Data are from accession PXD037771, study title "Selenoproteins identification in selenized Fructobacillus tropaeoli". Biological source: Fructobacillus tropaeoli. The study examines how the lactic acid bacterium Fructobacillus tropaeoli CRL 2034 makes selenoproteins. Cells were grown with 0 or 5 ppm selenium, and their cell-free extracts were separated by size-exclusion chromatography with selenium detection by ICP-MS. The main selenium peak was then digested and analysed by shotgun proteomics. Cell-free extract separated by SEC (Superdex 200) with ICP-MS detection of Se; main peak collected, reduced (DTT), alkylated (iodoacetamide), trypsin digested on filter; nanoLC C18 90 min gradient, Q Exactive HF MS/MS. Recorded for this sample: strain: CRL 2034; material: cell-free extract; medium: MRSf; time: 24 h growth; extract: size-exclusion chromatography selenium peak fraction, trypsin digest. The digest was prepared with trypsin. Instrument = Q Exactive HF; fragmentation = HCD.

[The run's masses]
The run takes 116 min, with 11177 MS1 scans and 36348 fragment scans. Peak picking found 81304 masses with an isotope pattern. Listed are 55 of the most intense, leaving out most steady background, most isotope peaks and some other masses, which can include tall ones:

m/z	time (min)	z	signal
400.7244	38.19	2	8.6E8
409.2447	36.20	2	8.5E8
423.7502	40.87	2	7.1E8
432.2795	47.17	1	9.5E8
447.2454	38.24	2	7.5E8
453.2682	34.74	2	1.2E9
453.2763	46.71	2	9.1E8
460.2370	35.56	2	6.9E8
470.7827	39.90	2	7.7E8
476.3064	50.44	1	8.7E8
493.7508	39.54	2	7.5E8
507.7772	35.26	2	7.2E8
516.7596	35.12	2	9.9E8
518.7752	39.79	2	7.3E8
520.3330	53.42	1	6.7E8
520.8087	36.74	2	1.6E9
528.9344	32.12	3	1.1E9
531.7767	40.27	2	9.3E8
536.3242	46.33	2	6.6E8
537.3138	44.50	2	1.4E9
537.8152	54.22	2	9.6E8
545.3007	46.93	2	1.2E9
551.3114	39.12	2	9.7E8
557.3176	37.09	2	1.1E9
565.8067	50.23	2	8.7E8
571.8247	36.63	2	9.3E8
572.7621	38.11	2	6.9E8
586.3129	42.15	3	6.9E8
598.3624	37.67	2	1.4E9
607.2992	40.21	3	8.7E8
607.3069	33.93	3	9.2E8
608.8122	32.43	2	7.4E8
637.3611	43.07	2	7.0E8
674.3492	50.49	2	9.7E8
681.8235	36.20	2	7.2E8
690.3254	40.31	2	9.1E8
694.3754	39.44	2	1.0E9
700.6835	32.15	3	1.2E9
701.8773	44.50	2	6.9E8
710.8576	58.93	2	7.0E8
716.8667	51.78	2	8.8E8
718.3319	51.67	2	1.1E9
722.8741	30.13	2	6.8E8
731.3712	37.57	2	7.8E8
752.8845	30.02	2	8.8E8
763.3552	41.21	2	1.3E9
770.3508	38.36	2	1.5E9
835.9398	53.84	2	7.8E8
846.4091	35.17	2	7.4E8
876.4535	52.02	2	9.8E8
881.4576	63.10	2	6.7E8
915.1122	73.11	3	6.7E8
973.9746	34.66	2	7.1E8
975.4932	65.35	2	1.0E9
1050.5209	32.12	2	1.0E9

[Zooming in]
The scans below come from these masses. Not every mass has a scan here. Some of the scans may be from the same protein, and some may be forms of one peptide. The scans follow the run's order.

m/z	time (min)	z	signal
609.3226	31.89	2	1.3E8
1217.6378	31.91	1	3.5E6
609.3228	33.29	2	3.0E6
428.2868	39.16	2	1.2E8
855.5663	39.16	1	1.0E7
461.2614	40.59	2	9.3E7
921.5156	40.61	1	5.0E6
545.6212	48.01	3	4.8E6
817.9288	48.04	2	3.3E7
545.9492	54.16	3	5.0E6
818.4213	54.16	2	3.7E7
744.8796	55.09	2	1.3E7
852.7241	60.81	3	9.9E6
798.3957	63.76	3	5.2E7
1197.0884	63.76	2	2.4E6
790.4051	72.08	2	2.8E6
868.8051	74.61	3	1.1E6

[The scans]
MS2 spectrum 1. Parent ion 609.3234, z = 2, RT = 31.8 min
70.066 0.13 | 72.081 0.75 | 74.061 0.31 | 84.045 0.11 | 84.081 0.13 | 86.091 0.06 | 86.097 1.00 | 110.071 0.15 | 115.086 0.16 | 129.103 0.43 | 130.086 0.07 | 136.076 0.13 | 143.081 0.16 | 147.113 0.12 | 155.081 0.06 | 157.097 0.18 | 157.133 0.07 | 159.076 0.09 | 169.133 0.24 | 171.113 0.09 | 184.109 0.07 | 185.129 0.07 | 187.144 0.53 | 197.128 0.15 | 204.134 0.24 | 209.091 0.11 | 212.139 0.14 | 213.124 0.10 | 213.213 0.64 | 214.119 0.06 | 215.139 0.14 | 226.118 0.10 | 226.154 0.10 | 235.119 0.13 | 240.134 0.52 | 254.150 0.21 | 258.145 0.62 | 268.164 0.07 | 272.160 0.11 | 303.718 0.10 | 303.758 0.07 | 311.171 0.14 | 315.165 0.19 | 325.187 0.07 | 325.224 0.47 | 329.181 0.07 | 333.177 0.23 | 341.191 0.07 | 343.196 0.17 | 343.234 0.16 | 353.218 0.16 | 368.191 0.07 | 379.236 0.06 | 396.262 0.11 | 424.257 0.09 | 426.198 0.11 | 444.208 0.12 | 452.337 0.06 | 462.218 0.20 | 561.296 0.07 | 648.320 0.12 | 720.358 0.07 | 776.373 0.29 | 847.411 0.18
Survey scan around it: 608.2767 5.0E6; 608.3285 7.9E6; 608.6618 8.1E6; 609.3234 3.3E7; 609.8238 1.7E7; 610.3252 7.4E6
Match: VGTIAGASVEEGK (0.99)
Ions assigned:
ion	m/z
imm(V)	72.081
imm(T)	74.061
imm(E-H2O)	84.045
imm(K-NH3)	84.081
imm(L/I)	86.097
a2	129.103
y1-NH3	130.086
y1	147.113
b2	157.097
internal-IA-CO	157.133
internal-GT	159.076
internal-IA	185.129
internal-TI-CO	187.144
internal-TI-H2O	197.128
y2	204.134
internal-TI	215.139
b3-H2O	240.134
internal-GTI-H2O	254.150
b3	258.145
internal-GTI	272.160
y3-H2O	315.165
y3	333.177
internal-GTIA	343.196
b4-H2O	353.218
b5-H2O	424.257
y4-H2O	444.208
y4	462.218
y6	648.320
y8	776.373
y9	847.411

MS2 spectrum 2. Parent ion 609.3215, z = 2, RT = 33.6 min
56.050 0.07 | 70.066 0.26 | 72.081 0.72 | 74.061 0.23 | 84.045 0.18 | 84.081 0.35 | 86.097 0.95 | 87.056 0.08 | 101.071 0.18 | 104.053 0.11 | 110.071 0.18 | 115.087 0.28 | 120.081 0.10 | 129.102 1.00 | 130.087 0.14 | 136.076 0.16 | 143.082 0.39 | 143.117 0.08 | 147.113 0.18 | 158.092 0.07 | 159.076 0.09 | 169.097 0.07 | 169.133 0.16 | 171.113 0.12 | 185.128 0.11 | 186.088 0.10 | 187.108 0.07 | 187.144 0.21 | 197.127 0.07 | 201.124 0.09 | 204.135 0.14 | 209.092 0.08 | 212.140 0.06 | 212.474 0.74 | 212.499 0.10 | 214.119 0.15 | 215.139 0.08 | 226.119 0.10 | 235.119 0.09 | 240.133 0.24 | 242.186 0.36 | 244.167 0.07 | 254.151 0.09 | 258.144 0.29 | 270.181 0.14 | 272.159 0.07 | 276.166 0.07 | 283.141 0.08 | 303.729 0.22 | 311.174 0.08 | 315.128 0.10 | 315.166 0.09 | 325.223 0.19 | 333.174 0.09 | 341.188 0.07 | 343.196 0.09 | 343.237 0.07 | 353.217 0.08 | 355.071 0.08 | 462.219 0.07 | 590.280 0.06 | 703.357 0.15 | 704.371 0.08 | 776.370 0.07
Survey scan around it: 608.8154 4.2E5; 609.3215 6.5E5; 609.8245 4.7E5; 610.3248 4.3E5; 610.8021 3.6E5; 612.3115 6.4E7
Same precursor as scan 1, but 2 min later. The peaks in common include that scan's b3, y1, y2, y3, y4 and y8.
Match: VGTIAGASVEEGK (0.99)
Ions assigned:
ion	m/z
imm(V)	72.081
imm(T)	74.061
imm(E-H2O)	84.045
imm(K-NH3)	84.081
imm(L/I)	86.097
a2	129.102
y1-NH3	130.087
y1	147.113
y2-NH3	187.108
y2	204.135
b3-H2O	240.133
internal-GTI-H2O	254.151
b3	258.144
internal-GTI	272.159
y3-H2O	315.166
y3	333.174
internal-GTIA	343.196
b4-H2O	353.217
y4	462.219
y8	776.370

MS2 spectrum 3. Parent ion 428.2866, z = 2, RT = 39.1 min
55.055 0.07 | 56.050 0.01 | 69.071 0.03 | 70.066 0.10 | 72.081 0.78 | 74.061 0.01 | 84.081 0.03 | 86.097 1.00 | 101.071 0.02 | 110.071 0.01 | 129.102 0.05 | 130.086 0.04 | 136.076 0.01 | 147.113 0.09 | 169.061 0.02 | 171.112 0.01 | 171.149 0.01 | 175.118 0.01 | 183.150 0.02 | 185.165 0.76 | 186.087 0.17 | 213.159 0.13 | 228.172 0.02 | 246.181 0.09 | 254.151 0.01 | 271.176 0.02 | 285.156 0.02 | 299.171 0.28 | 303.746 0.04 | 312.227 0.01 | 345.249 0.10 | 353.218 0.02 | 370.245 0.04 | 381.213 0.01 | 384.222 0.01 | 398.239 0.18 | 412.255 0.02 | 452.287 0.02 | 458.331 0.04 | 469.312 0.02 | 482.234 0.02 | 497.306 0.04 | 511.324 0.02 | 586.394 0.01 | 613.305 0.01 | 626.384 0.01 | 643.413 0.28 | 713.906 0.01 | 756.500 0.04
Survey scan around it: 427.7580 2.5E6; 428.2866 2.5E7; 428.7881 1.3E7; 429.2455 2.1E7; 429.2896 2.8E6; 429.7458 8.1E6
Match: VIGQIVVK (0.99)
Ions assigned:
ion	m/z
imm(V)	72.081
imm(K-NH3)	84.081
imm(L/I)	86.097
imm(Q)	101.071
y1-H2O	129.102
y1-NH3	130.086
y1	147.113
internal-IG	171.112
a2	185.165
internal-GQ	186.087
b2	213.159
y2-H2O	228.172
y2	246.181
internal-IGQ	299.171
internal-IVV	312.227
y3	345.249
a4	370.245
b4-NH3	381.213
b4	398.239
internal-IGQI	412.255
y4	458.331
b5	511.324
y5	586.394
y6-NH3	626.384
y6	643.413
y7	756.500

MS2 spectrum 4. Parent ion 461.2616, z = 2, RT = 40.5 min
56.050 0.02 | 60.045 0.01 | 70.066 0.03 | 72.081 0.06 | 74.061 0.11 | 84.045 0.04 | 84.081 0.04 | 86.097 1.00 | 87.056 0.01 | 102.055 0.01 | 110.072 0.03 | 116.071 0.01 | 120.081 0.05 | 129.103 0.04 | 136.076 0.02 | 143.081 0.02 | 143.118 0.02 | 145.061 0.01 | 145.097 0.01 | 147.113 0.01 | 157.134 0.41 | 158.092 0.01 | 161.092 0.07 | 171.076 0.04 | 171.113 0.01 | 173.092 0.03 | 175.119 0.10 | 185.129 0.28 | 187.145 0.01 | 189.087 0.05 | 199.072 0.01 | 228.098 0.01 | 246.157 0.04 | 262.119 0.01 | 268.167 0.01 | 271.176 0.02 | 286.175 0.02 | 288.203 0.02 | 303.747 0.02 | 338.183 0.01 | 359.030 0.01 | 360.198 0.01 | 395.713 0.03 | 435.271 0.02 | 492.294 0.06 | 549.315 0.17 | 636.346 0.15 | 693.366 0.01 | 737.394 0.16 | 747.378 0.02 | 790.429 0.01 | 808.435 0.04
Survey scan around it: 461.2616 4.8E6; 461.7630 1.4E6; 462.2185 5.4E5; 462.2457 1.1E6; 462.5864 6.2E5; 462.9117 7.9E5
Match: LATSGGFLR (0.99)
Ions assigned:
ion	m/z
imm(S)	60.045
imm(T)	74.061
imm(L/I)	86.097
imm(F)	120.081
internal-SG	145.061
internal-AT-CO	145.097
a2	157.134
y1-NH3	158.092
internal-TS-CO	161.092
internal-TS-H2O	171.076
internal-AT	173.092
y1	175.119
b2	185.129
internal-TS	189.087
internal-GGF	262.119
b3-H2O	268.167
y2-NH3	271.176
b3	286.175
y2	288.203
y7-H2O²⁺	360.198
y8-H2O²⁺	395.713
y3	435.271
y4	492.294
y5	549.315
y6	636.346
y7	737.394
y8	808.435

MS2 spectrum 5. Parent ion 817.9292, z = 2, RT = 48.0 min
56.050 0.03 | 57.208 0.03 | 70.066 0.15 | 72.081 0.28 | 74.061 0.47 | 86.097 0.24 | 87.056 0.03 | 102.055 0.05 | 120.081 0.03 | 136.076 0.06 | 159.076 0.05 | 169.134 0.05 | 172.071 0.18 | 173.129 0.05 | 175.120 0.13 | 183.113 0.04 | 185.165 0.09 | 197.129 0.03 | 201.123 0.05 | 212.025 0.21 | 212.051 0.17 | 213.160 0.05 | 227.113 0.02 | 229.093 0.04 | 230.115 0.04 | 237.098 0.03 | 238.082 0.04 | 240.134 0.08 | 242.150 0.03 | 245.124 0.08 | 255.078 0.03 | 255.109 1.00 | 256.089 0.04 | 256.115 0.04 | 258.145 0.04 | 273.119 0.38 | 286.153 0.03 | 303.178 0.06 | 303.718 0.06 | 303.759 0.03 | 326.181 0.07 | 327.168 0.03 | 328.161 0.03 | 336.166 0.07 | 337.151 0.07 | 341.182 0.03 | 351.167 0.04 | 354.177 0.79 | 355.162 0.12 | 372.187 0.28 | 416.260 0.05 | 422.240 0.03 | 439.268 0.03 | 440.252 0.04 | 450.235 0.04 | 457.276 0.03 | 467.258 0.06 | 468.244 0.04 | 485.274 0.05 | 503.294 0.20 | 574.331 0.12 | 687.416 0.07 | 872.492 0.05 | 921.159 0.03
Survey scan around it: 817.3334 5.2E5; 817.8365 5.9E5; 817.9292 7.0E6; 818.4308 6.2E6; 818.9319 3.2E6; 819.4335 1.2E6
Match: NGTVIYDGQLASLQR (0.99)
Ions assigned:
ion	m/z
imm(V)	72.081
imm(T)	74.061
imm(L/I)	86.097
a1	87.056
imm(Y)	136.076
internal-GT	159.076
b2	172.071
internal-TV-CO	173.129
y1	175.120
internal-TV-H2O	183.113
internal-VI-CO	185.165
internal-TV	201.123
internal-VI	213.160
internal-GTV-H2O	240.134
internal-QL	242.150
a3	245.124
b3-H2O	255.109
b3-NH3	256.089
internal-GTV	258.145
b3	273.119
y2-NH3	286.153
y2	303.178
b4-H2O	354.177
b4-NH3	355.162
b4	372.187
y3	416.260
a5	457.276
b5-H2O	467.258
b5-NH3	468.244
b5	485.274
y4	503.294
y5	574.331
y6	687.416
y8	872.492

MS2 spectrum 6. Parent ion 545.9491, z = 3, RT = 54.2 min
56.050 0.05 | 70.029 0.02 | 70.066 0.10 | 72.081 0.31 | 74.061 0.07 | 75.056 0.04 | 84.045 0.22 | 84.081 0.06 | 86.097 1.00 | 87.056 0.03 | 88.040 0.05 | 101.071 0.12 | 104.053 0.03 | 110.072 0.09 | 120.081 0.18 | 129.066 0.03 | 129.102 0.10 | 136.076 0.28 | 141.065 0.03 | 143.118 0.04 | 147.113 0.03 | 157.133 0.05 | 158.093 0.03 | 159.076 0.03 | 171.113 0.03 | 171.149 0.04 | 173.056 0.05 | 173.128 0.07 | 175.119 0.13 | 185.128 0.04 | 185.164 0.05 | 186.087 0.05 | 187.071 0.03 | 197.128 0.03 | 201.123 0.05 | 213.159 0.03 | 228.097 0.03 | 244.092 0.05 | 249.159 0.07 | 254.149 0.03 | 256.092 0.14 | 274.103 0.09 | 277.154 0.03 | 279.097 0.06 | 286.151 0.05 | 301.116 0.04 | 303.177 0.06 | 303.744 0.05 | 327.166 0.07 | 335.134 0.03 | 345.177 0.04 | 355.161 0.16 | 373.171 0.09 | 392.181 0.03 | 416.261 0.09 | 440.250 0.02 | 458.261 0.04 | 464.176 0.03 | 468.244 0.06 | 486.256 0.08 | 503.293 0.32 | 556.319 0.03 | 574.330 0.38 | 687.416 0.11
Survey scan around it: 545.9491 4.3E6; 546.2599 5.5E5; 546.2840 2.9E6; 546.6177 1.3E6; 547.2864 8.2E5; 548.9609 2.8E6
Relative to scan 5, this peptide measures about 0.98 Da heavier. Shared peaks include scan 5's y1, y2, y3, y4, y5 and y6. Shifted by that mass: that scan's b2 to 173.056, b3 to 274.103, b4 to 373.171, b5 to 486.256.
Match: N[Deamidated]GTVIYDGQLASLQR (0.99)
Ions assigned:
ion	m/z
imm(V)	72.081
imm(T)	74.061
imm(Q-NH3)	84.045
imm(L/I)	86.097
a1	88.040
imm(Q)	101.071
imm(Y)	136.076
internal-GT-H2O	141.065
internal-LA-CO	157.133
y1-NH3	158.093
internal-GT	159.076
b2	173.056
internal-TV-CO	173.128
y1	175.119
internal-LA	185.128
internal-VI-CO	185.164
internal-GQ	186.087
internal-TV	201.123
internal-VI	213.159
internal-IY-CO	249.159
b3-H2O	256.092
b3	274.103
internal-IY	277.154
internal-YD	279.097
y2-NH3	286.151
internal-DGQ	301.116
y2	303.177
a4	345.177
b4-H2O	355.161
b4	373.171
internal-IYD	392.181
y3	416.261
a5	458.261
internal-YDGQ	464.176
b5-H2O	468.244
b5	486.256
y4	503.293
y5-H2O	556.319
y5	574.330
y6	687.416

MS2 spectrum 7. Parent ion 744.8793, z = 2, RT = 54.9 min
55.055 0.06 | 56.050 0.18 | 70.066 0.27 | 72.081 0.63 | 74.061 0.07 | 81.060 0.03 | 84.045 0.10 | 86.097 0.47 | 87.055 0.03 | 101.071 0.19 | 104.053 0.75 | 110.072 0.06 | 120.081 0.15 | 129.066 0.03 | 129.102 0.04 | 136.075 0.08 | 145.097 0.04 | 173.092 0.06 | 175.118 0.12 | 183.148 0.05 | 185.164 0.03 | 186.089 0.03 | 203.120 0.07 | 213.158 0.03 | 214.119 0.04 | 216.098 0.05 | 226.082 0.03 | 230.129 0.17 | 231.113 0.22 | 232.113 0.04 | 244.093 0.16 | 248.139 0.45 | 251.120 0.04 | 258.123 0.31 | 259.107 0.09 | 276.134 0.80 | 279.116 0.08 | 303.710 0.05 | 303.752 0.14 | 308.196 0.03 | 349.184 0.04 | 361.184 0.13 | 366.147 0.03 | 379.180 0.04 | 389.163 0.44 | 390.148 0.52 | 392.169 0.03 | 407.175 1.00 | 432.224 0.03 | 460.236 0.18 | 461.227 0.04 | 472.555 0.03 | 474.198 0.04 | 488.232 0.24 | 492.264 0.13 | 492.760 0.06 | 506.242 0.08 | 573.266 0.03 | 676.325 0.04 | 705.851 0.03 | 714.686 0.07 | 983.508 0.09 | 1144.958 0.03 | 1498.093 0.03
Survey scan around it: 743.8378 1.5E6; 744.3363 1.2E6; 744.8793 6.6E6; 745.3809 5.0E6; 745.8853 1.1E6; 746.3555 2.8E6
Match: QFMVPPISVEGER (0.99)
Ions assigned:
ion	m/z
imm(P)	70.066
imm(V)	72.081
imm(E-H2O)	84.045
imm(L/I)	86.097
a1	101.071
imm(M)	104.053
imm(F)	120.081
y1	175.118
a2	248.139
internal-FM-CO	251.120
b2-H2O	258.123
b2-NH3	259.107
b2	276.134
internal-FM	279.116
internal-PPI	308.196
y3	361.184
a3	379.180
b3-H2O	389.163
b3-NH3	390.148
b3	407.175
b4-H2O	488.232
y9²⁺	492.264
b4	506.242
y6	676.325
y9	983.508

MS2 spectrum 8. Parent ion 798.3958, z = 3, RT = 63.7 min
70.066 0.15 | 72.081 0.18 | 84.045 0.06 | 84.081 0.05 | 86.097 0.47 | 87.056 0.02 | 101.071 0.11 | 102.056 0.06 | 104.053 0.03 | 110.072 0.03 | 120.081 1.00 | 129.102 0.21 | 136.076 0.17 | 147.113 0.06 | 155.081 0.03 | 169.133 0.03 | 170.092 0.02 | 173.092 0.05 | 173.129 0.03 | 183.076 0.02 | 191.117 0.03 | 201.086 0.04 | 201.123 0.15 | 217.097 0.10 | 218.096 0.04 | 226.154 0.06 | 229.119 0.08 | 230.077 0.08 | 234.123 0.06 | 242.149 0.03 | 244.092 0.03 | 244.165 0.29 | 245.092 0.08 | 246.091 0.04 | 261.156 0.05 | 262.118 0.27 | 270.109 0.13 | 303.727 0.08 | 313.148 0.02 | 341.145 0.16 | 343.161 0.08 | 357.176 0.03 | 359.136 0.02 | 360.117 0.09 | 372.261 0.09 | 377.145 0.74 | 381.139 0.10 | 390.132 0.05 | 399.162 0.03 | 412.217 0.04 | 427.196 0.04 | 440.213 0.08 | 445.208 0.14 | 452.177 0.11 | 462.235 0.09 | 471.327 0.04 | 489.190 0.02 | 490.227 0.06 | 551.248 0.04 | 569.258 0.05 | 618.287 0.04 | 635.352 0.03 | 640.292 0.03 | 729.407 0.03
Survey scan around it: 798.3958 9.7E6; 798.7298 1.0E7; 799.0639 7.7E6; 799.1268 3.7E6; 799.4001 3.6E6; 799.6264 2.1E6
Match: FNDIQPGDAVEAYIMEEVKPK (0.90)
Ions assigned:
ion	m/z
imm(P)	70.066
imm(V)	72.081
imm(E-H2O)	84.045
imm(K-NH3)	84.081
imm(L/I)	86.097
imm(N)	87.056
imm(Q)	101.071
imm(E)	102.056
imm(M)	104.053
imm(F)	120.081
y1-H2O	129.102
imm(Y)	136.076
y1	147.113
internal-PG	155.081
internal-EA-CO	173.092
internal-EA-H2O	183.076
internal-EA	201.086
internal-DI-CO	201.123
y2-H2O	226.154
internal-DI	229.119
internal-ND	230.077
a2	234.123
internal-IQ	242.149
internal-GDA	244.092
y2	244.165
b2-NH3	245.092
b2	262.118
internal-PGD	270.109
internal-PGDA	341.145
internal-NDI	343.161
internal-DIQ	357.176
b3-H2O	359.136
b3-NH3	360.117
y3	372.261
b3	377.145
internal-MEE	390.132
internal-PGDAV	440.213
a4	462.235
y4	471.327
b4	490.227
internal-PGDAVE	569.258
b5	618.287
y6	729.407

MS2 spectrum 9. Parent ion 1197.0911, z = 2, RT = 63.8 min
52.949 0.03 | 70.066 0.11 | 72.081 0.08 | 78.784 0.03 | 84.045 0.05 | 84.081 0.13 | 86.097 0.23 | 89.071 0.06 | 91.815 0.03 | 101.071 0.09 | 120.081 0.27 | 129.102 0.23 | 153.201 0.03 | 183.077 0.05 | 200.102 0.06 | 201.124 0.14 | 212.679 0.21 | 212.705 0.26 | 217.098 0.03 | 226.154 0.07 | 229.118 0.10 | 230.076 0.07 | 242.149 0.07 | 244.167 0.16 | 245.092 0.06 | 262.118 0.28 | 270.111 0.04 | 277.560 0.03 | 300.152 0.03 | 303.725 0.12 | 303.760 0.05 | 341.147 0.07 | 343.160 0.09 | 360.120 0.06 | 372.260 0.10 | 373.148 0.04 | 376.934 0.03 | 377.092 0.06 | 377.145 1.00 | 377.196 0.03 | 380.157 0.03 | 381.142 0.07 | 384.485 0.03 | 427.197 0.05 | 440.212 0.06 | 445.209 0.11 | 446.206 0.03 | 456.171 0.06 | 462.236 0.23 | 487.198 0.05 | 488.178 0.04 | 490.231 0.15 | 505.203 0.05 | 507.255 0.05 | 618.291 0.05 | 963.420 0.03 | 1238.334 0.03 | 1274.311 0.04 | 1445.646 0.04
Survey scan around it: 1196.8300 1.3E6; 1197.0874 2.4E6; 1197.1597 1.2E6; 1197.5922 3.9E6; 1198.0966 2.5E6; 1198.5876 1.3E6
Same neutral mass as scan 8, in a different charge state and at about the same time. Recurring here: that scan's b2, b3, b4, b5, y2 and y3.
Match: FNDIQPGDAVEAYIMEEVKPK (0.90)
Ions assigned:
ion	m/z
imm(P)	70.066
imm(V)	72.081
imm(E-H2O)	84.045
imm(K-NH3)	84.081
imm(L/I)	86.097
imm(Q)	101.071
imm(F)	120.081
y1-H2O	129.102
internal-DI-CO	201.124
y2-H2O	226.154
internal-DI	229.118
internal-ND	230.076
internal-IQ	242.149
y2	244.167
b2-NH3	245.092
b2	262.118
internal-PGD	270.111
internal-PGDA	341.147
internal-NDI	343.160
b3-NH3	360.120
y3	372.260
b3	377.145
internal-PGDAV	440.212
a4	462.236
b4	490.231
b5	618.291

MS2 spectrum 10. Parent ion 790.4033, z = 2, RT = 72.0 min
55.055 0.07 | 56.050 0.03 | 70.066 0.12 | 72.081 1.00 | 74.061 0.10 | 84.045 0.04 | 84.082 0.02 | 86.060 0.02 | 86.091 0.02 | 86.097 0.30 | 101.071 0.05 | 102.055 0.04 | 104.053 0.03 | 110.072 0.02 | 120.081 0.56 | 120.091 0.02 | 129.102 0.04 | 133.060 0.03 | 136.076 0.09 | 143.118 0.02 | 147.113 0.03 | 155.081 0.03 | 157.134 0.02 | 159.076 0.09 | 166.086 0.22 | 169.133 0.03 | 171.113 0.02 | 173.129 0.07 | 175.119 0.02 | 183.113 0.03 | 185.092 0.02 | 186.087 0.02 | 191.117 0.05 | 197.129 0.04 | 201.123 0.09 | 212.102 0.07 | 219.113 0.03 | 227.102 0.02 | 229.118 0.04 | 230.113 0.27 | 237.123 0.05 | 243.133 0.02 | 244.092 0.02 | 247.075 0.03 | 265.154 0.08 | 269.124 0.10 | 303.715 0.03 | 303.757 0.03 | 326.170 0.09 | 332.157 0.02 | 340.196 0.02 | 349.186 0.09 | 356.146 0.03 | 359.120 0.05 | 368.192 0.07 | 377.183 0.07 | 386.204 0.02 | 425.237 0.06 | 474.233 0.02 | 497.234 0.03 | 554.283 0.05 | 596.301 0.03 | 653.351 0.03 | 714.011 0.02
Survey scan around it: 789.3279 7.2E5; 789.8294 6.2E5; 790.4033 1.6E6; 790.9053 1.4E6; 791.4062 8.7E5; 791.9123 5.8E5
Match: TGAFPVEVEVGGATVF (0.55)
Ions assigned:
ion	m/z
imm(P)	70.066
imm(V)	72.081
a1	74.061
imm(E-H2O)	84.045
imm(E)	102.055
imm(F)	120.081
b2	159.076
y1	166.086
internal-PV-CO	169.133
internal-TV-CO	173.129
internal-TV-H2O	183.113
internal-GGA	186.087
internal-AF-CO	191.117
internal-PV	197.129
internal-TV	201.123
b3-H2O	212.102
internal-AF	219.113
internal-VE	229.118
b3	230.113
y2	265.154
internal-PVE	326.170
a4	349.186
b4	377.183
internal-PVEV	425.237
b5	474.233
internal-PVEVE	554.283
internal-PVEVEV	653.351

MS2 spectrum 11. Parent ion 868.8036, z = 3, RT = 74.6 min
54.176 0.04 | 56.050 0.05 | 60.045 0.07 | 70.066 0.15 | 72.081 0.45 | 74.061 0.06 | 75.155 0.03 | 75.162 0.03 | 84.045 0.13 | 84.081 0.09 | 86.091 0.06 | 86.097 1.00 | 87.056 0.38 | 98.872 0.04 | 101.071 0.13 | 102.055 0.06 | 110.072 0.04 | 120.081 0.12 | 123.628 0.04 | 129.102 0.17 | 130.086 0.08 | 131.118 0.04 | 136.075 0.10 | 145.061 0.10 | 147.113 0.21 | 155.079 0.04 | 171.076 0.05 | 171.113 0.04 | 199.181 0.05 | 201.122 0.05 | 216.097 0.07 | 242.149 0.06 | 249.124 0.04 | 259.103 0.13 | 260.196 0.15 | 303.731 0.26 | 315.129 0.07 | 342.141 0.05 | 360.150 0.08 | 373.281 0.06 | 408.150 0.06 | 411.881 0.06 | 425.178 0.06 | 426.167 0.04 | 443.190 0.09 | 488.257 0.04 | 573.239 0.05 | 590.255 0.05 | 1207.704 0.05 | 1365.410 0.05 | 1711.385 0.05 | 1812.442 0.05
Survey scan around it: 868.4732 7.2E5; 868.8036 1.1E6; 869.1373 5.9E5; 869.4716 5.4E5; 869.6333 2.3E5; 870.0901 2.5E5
Match: SGNTTFIIAIDEDRVEEVLQIIK via the M+1 peak (0.90)
Ions assigned:
ion	m/z
a1	60.045
imm(V)	72.081
y1²⁺	74.061
imm(E-H2O)	84.045
imm(K-NH3)	84.081
imm(L/I)	86.097
imm(N)	87.056
imm(Q)	101.071
imm(E)	102.055
imm(F)	120.081
y1-H2O	129.102
y1-NH3	130.086
b2	145.061
y1	147.113
internal-NT	216.097
internal-LQ	242.149
internal-TF	249.124
b3	259.103
y2	260.196
b4-H2O	342.141
b4	360.150
y3	373.281
b5-H2O	443.190
b6-H2O	590.255

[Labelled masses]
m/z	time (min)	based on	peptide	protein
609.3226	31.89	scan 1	VGTIAGASVEEGK	infB
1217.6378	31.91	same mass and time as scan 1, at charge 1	VGTIAGASVEEGK	infB
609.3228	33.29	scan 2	VGTIAGASVEEGK	infB
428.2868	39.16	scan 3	VIGQIVVK	infB
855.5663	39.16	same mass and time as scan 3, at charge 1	VIGQIVVK	infB
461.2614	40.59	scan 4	LATSGGFLR	Cyclic di-AMP receptor DarA/PstA (DarA) (A0A3F3H0U8)
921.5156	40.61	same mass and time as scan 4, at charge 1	LATSGGFLR	Cyclic di-AMP receptor DarA/PstA (DarA) (A0A3F3H0U8)
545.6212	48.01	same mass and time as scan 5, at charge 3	NGTVIYDGQLASLQR	infB
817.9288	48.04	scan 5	NGTVIYDGQLASLQR	infB
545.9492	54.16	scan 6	N[Deamidated]GTVIYDGQLASLQR	infB
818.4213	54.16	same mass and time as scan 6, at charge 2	N[Deamidated]GTVIYDGQLASLQR	infB
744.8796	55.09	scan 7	QFMVPPISVEGER	Cyclic di-AMP receptor DarA/PstA (DarA) (A0A3F3H0U8)
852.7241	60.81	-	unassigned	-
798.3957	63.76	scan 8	FNDIQPGDAVEAYIMEEVKPK	infB
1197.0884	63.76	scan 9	FNDIQPGDAVEAYIMEEVKPK	infB
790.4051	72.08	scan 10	TGAFPVEVEVGGATVF (uncertain)	Cyclic di-AMP receptor DarA/PstA (DarA) (A0A3F3H0U8), if the peptide is right
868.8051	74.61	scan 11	SGNTTFIIAIDEDRVEEVLQIIK via the M+1 peak	Cyclic di-AMP receptor DarA/PstA (DarA) (A0A3F3H0U8)

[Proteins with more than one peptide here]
- Scans 1, 2, 3, 5, 6, 8 and 9: 4 peptides of Translation initiation factor IF-2 (infB, A0ABM9MM95). These scans cover residues 727-734, 742-754, 766-780 and 801-821 of its 821 residues.
- Scans 4, 7 and 11: 3 peptides of Cyclic di-AMP receptor DarA/PstA (DarA) (FTRO_0070850, A0A3F3H0U8). These scans cover residues 30-61 and 69-81 of its 107 residues. Scan 10 may belong here too.